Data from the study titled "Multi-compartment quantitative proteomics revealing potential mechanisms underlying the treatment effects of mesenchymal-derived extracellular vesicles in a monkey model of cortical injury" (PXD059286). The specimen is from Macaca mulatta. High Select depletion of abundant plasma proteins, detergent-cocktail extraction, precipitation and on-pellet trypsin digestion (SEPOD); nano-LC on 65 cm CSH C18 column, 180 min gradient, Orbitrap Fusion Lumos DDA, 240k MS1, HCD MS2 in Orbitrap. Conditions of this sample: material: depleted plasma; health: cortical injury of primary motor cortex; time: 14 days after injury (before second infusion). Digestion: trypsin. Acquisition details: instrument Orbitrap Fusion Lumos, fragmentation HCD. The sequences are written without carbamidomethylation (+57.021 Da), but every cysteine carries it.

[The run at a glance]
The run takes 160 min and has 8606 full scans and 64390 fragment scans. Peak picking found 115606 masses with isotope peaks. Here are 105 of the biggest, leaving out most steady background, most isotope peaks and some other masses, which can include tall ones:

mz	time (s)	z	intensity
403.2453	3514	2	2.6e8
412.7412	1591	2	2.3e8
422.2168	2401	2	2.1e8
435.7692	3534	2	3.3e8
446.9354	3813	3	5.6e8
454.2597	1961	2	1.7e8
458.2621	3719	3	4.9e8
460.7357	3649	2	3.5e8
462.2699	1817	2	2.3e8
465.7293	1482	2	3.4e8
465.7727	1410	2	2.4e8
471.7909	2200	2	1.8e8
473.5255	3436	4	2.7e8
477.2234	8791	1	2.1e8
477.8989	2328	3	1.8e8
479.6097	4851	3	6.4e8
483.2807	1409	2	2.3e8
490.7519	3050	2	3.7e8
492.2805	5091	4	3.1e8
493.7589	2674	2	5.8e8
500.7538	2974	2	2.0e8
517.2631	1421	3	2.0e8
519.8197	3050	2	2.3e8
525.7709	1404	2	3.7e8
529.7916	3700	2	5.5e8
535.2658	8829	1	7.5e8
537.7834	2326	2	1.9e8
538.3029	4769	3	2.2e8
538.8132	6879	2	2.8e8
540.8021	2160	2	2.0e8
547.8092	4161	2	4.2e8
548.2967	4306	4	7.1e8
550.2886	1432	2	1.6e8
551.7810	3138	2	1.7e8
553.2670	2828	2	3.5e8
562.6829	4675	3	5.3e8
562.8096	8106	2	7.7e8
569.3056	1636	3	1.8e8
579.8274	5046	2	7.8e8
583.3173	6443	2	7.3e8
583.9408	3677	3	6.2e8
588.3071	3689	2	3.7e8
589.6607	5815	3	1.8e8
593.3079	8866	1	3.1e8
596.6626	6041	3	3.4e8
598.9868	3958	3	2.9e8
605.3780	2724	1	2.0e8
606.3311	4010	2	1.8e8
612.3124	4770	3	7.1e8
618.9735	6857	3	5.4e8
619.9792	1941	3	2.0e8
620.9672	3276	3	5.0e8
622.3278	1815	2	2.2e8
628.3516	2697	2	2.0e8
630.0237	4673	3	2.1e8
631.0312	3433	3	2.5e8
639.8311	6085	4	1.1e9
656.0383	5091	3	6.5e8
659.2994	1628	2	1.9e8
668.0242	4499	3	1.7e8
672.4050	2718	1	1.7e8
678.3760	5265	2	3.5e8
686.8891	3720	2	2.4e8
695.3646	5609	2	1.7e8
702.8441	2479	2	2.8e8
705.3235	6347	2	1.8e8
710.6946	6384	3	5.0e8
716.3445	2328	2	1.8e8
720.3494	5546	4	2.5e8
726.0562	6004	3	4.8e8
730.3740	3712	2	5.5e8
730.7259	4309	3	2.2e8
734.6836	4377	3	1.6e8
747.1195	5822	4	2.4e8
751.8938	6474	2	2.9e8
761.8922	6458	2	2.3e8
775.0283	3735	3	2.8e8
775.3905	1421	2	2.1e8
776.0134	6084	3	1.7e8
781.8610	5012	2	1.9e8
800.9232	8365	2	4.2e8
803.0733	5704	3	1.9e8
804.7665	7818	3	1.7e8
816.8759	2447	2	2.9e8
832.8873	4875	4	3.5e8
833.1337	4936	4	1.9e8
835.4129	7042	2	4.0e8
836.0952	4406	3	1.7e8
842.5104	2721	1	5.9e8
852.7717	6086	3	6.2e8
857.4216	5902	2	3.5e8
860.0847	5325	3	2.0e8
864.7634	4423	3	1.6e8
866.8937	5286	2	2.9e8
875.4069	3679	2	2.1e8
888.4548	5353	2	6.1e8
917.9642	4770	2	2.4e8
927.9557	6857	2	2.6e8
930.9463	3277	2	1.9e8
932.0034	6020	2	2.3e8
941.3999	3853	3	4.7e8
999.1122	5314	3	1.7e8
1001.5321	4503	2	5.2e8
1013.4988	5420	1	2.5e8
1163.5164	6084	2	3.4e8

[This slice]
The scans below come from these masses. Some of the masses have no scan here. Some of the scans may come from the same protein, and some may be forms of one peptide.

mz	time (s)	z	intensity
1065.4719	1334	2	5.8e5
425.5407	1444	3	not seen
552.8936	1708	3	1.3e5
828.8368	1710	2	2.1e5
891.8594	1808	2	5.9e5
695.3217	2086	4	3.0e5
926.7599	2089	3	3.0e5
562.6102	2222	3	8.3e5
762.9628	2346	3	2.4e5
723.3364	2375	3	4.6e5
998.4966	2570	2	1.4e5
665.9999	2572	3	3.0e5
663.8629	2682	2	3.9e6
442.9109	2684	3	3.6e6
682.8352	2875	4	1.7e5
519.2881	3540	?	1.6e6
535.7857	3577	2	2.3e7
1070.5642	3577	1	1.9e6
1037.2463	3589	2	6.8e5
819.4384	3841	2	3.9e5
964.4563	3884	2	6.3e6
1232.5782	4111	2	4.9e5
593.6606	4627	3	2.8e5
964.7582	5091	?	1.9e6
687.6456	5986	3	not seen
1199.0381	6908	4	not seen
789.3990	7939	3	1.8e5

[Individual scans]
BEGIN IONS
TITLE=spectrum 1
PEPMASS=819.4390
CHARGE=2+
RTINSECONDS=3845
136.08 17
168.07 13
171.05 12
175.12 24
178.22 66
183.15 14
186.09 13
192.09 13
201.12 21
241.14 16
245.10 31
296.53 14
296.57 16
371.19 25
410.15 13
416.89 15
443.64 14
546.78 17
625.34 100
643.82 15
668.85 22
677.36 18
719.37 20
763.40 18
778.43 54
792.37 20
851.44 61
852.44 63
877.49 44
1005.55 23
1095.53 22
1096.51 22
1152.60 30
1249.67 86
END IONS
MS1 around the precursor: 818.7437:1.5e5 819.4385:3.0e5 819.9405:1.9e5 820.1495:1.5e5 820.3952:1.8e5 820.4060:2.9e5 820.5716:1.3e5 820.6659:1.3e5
Assignments: 175.12 is y1, 677.36 is y5, 778.43 is y6, 877.49 is y7, 1005.55 is y8, 1152.60 is y9, 1249.67 is y10, 625.34 is y10++, 668.85 is y11++, 719.37 is y12++, 201.12 is b2, 371.19 is b4-H2O
Plausible peptides:
* ISTSPFQVTTCKLR, probability 99%
Protein: Angiogenin (ANG, Q8WN63)

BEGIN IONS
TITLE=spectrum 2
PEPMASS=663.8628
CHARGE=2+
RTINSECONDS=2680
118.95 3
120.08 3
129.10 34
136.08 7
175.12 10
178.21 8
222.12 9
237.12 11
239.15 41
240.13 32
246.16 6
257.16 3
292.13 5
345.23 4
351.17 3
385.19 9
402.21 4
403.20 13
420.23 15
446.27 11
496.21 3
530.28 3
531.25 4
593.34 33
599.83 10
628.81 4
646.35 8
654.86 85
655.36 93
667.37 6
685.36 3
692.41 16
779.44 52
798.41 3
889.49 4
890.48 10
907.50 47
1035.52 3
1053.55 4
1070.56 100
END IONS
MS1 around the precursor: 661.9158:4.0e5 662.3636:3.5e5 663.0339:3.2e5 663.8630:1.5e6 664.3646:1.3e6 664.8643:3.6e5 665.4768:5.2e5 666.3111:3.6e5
Assignments: 175.12 is y1, 246.16 is y2, 345.23 is y3, 446.27 is y4, 593.34 is y5, 692.41 is y6, 779.44 is y7, 907.50 is y8, 1070.56 is y9, 599.83 is y10++, 257.16 is b2, 420.23 is b3, 889.49 is y8-H2O, 890.48 is y8-NH3, 239.15 is b2-H2O, 240.13 is b2-NH3, 402.21 is b3-H2O, 403.20 is b3-NH3, 531.25 is b4-NH3, 654.86 is parent-H2O++, 292.13 is internal-YQ, 120.08 is immonium F, 136.08 is immonium Y, 655.36 is parent-H2O++ iso1
Plausible peptides:
* QKYQSVFTVAR, probability 99%
Protein: Complement C1q C chain (C1QC, F7HEL0)

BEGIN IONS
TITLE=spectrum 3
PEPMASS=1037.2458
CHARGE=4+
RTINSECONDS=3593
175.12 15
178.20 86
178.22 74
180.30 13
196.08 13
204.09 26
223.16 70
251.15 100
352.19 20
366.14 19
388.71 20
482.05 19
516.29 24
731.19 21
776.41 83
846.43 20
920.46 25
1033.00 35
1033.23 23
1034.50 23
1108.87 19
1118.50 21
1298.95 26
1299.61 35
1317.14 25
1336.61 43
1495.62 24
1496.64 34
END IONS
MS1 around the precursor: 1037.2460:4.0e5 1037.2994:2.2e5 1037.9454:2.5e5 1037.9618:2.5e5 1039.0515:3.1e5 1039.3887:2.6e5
Assignments: 175.12 is y1, 516.29 is y5, 776.41 is y7, 388.71 is y7++, 920.46 is y9, 1034.50 is y10, 1495.62 is y14, 1298.95 is y35+++, 251.15 is b2, 352.19 is b3, 846.43 is b22+++, 223.16 is a2
Plausible peptides:
* HLTSPCKDINTFVHGNRHHITAICGDENGSPYGGNLR with an M+1 precursor, probability 85%
Protein: Angiogenin (ANG, Q8WN63)

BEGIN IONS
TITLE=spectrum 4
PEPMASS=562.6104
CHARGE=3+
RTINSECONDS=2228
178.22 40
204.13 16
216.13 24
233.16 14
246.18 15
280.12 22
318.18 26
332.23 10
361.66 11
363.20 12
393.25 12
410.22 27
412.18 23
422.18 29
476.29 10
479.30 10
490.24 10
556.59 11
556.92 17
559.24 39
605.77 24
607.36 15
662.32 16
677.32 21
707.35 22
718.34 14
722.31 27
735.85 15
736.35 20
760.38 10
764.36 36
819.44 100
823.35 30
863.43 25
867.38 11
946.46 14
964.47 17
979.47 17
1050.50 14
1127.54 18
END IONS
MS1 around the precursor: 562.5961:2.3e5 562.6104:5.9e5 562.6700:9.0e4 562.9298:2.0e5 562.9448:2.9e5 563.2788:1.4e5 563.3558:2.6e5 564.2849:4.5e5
Assignments: 204.13 is y2, 332.23 is y3, 479.30 is y4, 607.36 is y5, 819.44 is y7, 410.22 is y7++, 979.47 is y8, 490.24 is y8++, 1050.50 is y9, 605.77 is y10++, 662.32 is y11++, 735.85 is y12++, 216.13 is b2, 363.20 is b3, 476.29 is b4, 707.35 is b6, 736.35 is y12++ iso1
Plausible peptides:
* SKFLCACPDQFKGK, probability 75%

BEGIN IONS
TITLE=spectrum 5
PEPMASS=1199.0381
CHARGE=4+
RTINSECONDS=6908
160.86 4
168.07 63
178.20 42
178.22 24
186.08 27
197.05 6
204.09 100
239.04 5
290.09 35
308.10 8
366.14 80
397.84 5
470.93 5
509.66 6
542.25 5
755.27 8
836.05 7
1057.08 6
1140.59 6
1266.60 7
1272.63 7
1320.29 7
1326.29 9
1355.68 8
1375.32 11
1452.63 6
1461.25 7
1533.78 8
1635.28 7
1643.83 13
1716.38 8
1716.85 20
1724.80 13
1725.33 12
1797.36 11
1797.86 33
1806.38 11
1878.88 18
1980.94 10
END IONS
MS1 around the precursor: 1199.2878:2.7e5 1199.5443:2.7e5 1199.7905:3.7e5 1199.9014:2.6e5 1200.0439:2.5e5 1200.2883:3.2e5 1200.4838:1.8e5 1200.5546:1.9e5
Assignments: no assignments
Plausible peptides: unidentified

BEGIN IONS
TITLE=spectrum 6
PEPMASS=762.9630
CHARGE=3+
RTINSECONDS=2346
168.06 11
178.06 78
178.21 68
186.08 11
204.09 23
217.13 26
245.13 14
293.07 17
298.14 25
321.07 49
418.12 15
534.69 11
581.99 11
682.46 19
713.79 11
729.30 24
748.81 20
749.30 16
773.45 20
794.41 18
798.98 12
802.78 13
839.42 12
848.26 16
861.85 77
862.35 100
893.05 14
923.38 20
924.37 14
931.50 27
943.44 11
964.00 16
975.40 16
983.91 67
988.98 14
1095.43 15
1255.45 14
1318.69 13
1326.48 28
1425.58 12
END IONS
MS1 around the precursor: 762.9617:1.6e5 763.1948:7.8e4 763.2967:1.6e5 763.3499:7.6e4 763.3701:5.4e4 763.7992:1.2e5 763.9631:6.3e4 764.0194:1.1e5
Assignments: 729.30 is y5, 923.38 is y7, 1095.43 is y9, 1255.45 is y10, 1326.48 is y11, 1425.58 is y12, 748.81 is y13++, 861.85 is y15++, 983.91 is y17++, 321.07 is b2, 418.12 is b3, 975.40 is y17-NH3++, 293.07 is a2, 298.14 is internal-PEA, 862.35 is y15++ iso1
Plausible peptides:
* CCPFPEAVACGDGHHCCPR, probability 99%
Protein: Progranulin (EGK_08803, A0A8J8XAF7)

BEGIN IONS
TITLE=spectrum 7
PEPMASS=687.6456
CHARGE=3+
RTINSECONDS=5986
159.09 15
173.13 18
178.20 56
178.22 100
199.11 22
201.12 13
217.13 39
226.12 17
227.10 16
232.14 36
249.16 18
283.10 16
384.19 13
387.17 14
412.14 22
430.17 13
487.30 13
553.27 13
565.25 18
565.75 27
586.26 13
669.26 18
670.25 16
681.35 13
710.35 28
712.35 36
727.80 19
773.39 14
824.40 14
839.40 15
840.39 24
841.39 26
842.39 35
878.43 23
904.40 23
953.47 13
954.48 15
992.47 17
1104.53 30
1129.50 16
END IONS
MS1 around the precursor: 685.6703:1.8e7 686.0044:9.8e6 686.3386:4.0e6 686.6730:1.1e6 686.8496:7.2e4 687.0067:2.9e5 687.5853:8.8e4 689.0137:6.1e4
Assignments: no assignments
Plausible peptides: unknown

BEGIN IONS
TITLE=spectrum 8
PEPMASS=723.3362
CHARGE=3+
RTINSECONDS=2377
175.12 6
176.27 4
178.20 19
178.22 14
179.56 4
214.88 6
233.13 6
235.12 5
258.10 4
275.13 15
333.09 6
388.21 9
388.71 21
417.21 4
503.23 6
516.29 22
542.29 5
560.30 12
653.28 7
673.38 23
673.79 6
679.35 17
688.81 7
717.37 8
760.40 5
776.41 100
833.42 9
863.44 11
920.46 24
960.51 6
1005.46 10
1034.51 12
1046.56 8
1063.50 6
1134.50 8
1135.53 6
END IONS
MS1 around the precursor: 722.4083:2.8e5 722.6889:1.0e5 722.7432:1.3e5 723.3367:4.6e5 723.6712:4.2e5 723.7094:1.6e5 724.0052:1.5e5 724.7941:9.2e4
Assignments: 175.12 is y1, 516.29 is y5, 679.35 is y6, 776.41 is y7, 388.71 is y7++, 863.44 is y8, 920.46 is y9, 1034.51 is y10, 275.13 is b2, 388.21 is b3, 560.30 is b5, 673.38 is b6, 833.42 is b7, 417.21 is b7++, 1005.46 is b9, 503.23 is b9++, 1134.50 is b10, 653.28 is b12++, 333.09 is internal-CGD
Plausible peptides:
* HHITAICGDENGSPYGGNLR, probability 99%
Protein: Angiogenin (ANG, Q8WN63)

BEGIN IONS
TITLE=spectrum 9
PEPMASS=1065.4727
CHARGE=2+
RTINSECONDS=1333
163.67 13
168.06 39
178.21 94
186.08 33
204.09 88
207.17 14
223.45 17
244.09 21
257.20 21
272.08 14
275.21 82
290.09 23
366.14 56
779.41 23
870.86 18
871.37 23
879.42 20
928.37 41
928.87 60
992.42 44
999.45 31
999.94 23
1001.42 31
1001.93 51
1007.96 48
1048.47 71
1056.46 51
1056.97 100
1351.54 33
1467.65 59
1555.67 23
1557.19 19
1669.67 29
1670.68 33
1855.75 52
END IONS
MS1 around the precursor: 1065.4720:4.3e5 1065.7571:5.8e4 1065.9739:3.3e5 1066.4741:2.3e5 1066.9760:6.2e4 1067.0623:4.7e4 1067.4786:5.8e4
Assignments: no assignments
Plausible peptides: unknown

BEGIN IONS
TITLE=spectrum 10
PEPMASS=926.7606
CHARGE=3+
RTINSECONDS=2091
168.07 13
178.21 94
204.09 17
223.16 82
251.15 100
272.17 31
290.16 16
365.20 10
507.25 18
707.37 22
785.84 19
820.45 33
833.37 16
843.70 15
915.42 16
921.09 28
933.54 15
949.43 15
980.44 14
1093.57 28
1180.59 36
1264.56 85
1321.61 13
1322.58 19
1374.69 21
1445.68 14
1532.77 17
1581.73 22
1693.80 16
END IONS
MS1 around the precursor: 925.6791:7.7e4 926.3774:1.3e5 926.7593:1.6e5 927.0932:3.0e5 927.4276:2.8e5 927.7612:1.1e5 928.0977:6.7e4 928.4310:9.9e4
Assignments: 507.25 is y5, 707.37 is y7, 820.45 is y8, 933.54 is y9, 1093.57 is y10, 1180.59 is y11, 1374.69 is y13, 1532.77 is y15, 915.42 is y17++, 1264.56 is y25++, 251.15 is b2, 365.20 is b4, 949.43 is b10, 290.16 is b3-H2O, 223.16 is a2, 921.09 is parent-NH3+++
Plausible peptides:
* HLGGPCQAGAHCSAGHSCILTVSGTSR, probability 90%
Protein: Progranulin (EGK_08803, A0A8J8XAF7)

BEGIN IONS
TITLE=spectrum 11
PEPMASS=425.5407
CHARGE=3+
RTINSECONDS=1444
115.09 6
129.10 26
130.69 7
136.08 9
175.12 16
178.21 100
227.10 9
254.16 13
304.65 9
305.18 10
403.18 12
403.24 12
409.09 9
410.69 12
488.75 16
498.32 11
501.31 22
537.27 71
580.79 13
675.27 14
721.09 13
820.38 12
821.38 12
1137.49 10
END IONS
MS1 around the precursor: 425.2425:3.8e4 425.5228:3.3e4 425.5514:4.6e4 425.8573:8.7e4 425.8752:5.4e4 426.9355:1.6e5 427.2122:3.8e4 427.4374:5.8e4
Assignments: 175.12 is y1, 820.38 is y6, 410.69 is y6++, 488.75 is y7++, 537.27 is y8++, 580.79 is y9++, 136.08 is immonium Y, 821.38 is y6 iso1
Plausible peptides:
* GGSPRPPCQYR, probability 99%
Protein: Angiogenin (ANG, Q8WN63)

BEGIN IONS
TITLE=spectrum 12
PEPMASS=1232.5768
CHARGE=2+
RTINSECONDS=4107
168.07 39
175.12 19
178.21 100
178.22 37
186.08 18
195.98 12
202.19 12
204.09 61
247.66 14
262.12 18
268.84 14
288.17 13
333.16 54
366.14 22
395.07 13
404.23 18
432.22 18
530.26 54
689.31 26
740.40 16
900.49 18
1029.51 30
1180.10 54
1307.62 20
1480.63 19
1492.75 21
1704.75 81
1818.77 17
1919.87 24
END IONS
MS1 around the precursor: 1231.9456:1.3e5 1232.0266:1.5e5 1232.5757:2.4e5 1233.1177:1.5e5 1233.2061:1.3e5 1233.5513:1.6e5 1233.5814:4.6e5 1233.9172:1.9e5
Assignments: 1029.51 is y9, 1307.62 is y11, 1704.75 is y15, 1818.77 is y16, 1919.87 is y17, 262.12 is b2, 333.16 is b3, 432.22 is b4, 404.23 is a4
Plausible peptides:
* FNAVLTNPQGDYDTSTGKFTCK, probability 90%
Protein: Complement C1q C chain (C1QC, F7HEL0)

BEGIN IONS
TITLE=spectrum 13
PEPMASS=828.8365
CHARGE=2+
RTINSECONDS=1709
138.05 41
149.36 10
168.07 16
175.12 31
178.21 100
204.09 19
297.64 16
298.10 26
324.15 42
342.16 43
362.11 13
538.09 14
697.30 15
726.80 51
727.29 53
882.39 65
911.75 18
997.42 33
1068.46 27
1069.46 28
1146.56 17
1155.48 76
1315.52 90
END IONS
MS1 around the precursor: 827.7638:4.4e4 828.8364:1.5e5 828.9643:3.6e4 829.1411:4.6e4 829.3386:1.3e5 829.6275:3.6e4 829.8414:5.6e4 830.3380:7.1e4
Assignments: 175.12 is y1, 882.39 is y7, 997.42 is y8, 1068.46 is y9, 1155.48 is y10, 1315.52 is y11, 726.80 is y12++, 342.16 is b3, 324.15 is b3-H2O, 298.10 is internal-HC, 727.29 is y12++ iso1, 1069.46 is y9 iso1
Plausible peptides:
* GFHCSADGQSCFQR, probability 99%
Protein: Progranulin (EGK_08803, A0A8J8XAF7)

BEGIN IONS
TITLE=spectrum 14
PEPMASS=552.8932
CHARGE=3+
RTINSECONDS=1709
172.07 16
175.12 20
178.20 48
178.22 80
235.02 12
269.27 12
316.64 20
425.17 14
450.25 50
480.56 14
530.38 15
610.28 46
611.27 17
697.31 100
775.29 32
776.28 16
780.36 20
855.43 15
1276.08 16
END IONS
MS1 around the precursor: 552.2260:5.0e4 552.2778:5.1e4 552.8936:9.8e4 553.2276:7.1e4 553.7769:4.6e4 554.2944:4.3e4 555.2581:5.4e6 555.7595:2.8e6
Assignments: 175.12 is y1, 450.25 is y3, 610.28 is y4, 697.31 is y5, 775.29 is b7
Plausible peptides:
* GFHCSADGQSCFQR, probability 90%
Protein: Progranulin (EGK_08803, A0A8J8XAF7)

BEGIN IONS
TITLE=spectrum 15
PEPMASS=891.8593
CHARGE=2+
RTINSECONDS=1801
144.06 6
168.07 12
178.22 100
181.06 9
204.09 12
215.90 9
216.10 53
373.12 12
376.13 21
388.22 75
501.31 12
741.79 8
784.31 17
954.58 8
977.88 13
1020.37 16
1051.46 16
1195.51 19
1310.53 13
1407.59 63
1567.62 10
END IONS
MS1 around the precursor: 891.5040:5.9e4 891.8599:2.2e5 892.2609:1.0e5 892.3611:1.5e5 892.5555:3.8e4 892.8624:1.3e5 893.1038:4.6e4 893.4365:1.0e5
Assignments: 388.22 is y4, 501.31 is y5, 1051.46 is y9, 1195.51 is y11, 1310.53 is y12, 1407.59 is y13, 1567.62 is y14, 784.31 is y14++, 216.10 is b2, 376.13 is b3, 373.12 is internal-CPD
Plausible peptides:
* SQCPDGSTCCELPSGK, probability 90%
Protein: Progranulin (EGK_08803, A0A8J8XAF7)

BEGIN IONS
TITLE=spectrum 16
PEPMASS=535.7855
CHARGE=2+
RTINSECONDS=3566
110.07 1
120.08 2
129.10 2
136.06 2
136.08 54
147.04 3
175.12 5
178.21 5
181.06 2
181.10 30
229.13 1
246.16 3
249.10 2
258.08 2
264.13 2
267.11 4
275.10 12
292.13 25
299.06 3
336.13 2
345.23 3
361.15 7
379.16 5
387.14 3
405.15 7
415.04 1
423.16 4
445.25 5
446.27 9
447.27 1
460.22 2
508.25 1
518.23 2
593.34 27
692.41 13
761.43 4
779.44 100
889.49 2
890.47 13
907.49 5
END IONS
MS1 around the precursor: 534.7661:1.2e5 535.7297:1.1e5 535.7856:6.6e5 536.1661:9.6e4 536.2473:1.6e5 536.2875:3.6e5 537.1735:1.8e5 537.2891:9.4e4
Relative to scan 2, the neutral mass is about 256.15 Da lighter. The peaks in common include that scan's y1, y2, y3, y4, y5, y6, y7 and y8.
Assignments: 175.12 is y1, 246.16 is y2, 345.23 is y3, 446.27 is y4, 593.34 is y5, 692.41 is y6, 779.44 is y7, 907.49 is y8, 292.13 is b2, 379.16 is b3, 229.13 is y2-NH3, 761.43 is y7-H2O, 889.49 is y8-H2O, 890.47 is y8-NH3, 445.25 is y8-H2O++, 275.10 is b2-NH3, 361.15 is b3-H2O, 460.22 is b4-H2O, 264.13 is a2, 120.08 is immonium F, 136.08 is immonium Y
Plausible peptides:
* YQSVFTVAR, probability 99%
Protein: Complement C1q C chain (C1QC, F7HEL0)

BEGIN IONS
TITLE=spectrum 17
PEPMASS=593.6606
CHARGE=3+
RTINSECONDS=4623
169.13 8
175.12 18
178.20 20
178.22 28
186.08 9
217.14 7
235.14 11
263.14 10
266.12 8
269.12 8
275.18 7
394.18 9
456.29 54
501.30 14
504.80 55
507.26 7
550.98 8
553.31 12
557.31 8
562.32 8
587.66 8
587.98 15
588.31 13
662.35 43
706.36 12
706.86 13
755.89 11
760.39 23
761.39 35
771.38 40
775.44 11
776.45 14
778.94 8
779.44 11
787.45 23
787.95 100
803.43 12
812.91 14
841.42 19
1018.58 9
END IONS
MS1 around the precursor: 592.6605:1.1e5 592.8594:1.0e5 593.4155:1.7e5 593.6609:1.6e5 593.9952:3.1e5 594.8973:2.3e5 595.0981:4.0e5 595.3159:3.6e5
Assignments: 175.12 is y1, 456.29 is y4, 504.80 is y9++, 771.38 is b6, 662.35 is b11++, 553.31 is y5-H2O, 587.66 is parent-H2O+++, 587.98 is parent-NH3+++
Plausible peptides:
* EALRWDAPLRDPALR, probability 90%
Protein: Progranulin (EGK_08803, A0A8J8XAF7)

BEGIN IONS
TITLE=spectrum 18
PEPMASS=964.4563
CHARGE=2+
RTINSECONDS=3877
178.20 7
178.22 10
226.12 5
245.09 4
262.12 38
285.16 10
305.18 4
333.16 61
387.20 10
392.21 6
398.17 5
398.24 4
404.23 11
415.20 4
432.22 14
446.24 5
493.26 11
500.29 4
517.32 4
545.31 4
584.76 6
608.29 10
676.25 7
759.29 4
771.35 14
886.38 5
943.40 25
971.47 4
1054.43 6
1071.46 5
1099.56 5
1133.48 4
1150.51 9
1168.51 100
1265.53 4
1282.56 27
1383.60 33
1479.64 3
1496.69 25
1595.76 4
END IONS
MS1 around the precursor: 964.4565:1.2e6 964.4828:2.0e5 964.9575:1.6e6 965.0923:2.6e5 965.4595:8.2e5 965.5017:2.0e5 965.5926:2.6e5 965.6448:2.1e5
Against scan 12, the neutral mass is about 536.24 Da lighter. Shared peaks include scan 12's b2, b3 and b4. Moved by the same mass: that scan's y9 to 493.26 (y5 here), y15 to 1168.51 (y11 here), y17 to 1383.60 (y13 here).
Assignments: 305.18 is y3, 392.21 is y4, 493.26 is y5, 608.29 is y6, 771.35 is y7, 886.38 is y8, 943.40 is y9, 1071.46 is y10, 1168.51 is y11, 584.76 is y11++, 1282.56 is y12, 1383.60 is y13, 1496.69 is y14, 1595.76 is y15, 262.12 is b2, 333.16 is b3, 432.22 is b4, 545.31 is b5, 1054.43 is y10-NH3, 1150.51 is y11-H2O, 1265.53 is y12-NH3, 245.09 is b2-NH3, 415.20 is b4-NH3, 404.23 is a4, 226.12 is internal-PQ, 285.16 is internal-NAV, 398.17 is internal-PQGD, 398.24 is internal-NAVL, 676.25 is internal-PQGDYD
Plausible peptides:
* FNAVLTNPQGDYDTSTGK, probability 99%
Protein: Complement C1q C chain (C1QC, F7HEL0)

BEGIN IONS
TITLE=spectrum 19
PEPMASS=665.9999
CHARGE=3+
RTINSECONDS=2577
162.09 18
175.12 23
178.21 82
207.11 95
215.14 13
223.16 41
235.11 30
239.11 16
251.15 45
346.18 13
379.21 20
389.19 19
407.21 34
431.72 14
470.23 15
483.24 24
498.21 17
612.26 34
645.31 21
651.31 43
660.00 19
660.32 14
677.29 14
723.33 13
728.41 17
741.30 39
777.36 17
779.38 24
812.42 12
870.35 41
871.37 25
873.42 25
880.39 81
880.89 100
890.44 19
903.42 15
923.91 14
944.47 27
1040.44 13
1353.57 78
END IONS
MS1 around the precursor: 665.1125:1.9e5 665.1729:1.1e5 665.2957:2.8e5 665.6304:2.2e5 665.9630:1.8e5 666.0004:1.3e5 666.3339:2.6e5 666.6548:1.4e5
Assignments: 175.12 is y1, 346.18 is y3, 483.24 is y4, 944.47 is y8, 779.38 is y13++, 873.42 is y15++, 251.15 is b2, 470.23 is b8++, 812.42 is y7-H2O, 407.21 is y7-NH3++, 223.16 is a2, 660.00 is parent-H2O+++, 660.32 is parent-NH3+++
Plausible peptides:
* HLTSPCKDINTFVHGNR, probability 90%
Protein: Angiogenin (ANG, Q8WN63)
Apparently also in the isolation window: FSPATHPSEGLEENYCR [z=3] - 235.11 is b2, 498.21 is y3, 741.30 is y5, 870.35 is y6, 1353.57 is y11

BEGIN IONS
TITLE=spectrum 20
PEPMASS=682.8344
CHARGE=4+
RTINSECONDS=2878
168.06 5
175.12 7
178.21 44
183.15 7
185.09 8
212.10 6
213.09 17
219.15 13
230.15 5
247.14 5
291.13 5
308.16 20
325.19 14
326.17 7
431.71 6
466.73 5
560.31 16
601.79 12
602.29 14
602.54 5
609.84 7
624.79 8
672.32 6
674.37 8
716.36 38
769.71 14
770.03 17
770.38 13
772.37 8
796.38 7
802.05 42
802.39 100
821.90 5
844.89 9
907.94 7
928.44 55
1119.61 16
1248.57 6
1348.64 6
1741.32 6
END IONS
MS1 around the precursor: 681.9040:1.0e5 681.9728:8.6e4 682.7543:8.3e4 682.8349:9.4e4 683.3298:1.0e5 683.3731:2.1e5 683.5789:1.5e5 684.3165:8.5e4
Assignments: no assignments
Plausible peptides: no peptide assigned

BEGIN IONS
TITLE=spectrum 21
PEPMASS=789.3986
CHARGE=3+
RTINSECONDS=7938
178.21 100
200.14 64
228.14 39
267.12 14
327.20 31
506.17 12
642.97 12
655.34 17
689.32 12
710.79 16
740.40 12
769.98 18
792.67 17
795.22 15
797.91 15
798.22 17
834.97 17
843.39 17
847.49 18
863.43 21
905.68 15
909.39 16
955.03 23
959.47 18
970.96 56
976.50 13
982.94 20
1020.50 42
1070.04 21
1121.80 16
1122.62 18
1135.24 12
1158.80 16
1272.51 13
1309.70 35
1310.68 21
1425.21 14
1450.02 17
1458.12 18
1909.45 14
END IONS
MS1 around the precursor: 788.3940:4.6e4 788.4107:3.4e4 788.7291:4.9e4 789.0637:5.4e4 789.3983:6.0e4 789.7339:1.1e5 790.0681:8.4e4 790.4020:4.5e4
Assignments: 863.43 is y7, 976.50 is y8, 1309.70 is y11, 655.34 is y11++, 740.40 is y13++, 797.91 is y14++, 970.96 is y17++, 1020.50 is y18++, 1070.04 is y19++, 228.14 is b2, 327.20 is b3, 959.47 is y8-NH3, 200.14 is a2
Plausible peptides:
* NIVVGCEN[Deamidated]GLPVHLDESIFRP, probability 90%
Protein: Angiogenin (ANG, Q8WN63)

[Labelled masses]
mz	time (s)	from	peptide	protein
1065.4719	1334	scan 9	not assigned	-
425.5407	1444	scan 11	GGSPRPPCQYR	ANG
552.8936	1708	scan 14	GFHCSADGQSCFQR	Progranulin (A0A8J8XAF7)
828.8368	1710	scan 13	GFHCSADGQSCFQR	Progranulin (A0A8J8XAF7)
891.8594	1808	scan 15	SQCPDGSTCCELPSGK	Progranulin (A0A8J8XAF7)
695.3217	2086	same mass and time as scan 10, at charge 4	HLGGPCQAGAHCSAGHSCILTVSGTSR	Progranulin (A0A8J8XAF7)
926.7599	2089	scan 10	HLGGPCQAGAHCSAGHSCILTVSGTSR	Progranulin (A0A8J8XAF7)
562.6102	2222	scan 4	SKFLCACPDQFKGK (uncertain)	-
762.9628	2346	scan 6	CCPFPEAVACGDGHHCCPR	Progranulin (A0A8J8XAF7)
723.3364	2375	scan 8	HHITAICGDENGSPYGGNLR	ANG
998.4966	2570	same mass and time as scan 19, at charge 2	HLTSPCKDINTFVHGNR	ANG
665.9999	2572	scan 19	HLTSPCKDINTFVHGNR	ANG
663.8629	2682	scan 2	QKYQSVFTVAR	C1QC
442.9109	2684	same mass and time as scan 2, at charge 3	QKYQSVFTVAR	C1QC
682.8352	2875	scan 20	not assigned	-
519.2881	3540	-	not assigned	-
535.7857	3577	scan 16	YQSVFTVAR	C1QC
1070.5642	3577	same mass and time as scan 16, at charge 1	YQSVFTVAR	C1QC
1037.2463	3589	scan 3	HLTSPCKDINTFVHGNRHHITAICGDENGSPYGGNLR with an M+1 precursor	ANG
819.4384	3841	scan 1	ISTSPFQVTTCKLR	ANG
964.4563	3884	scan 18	FNAVLTNPQGDYDTSTGK	C1QC
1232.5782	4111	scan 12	FNAVLTNPQGDYDTSTGKFTCK	C1QC
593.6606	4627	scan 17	EALRWDAPLRDPALR	Progranulin (A0A8J8XAF7)
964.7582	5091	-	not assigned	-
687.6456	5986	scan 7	not assigned	-
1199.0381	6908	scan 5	not assigned	-
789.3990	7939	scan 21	NIVVGCEN[Deamidated]GLPVHLDESIFRP	ANG

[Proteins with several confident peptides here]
- Scans 1, 3, 8, 11, 19 and 21: 6 peptides of Angiogenin (ANG, Q8WN63). These scans cover residues 58-119 and 126-146 of its 146 residues.
- Scans 2, 12, 16 and 18: 4 peptides of Complement C1q C chain (C1QC, F7HEL0). These scans cover residues 116-126 and 140-161 of its 245 residues.
- Scans 6, 10, 13, 14, 15 and 17: 5 peptides of Progranulin (EGK_08803, A0A8J8XAF7). These scans cover residues 56-115, 213-228 and 576-590 of its 593 residues.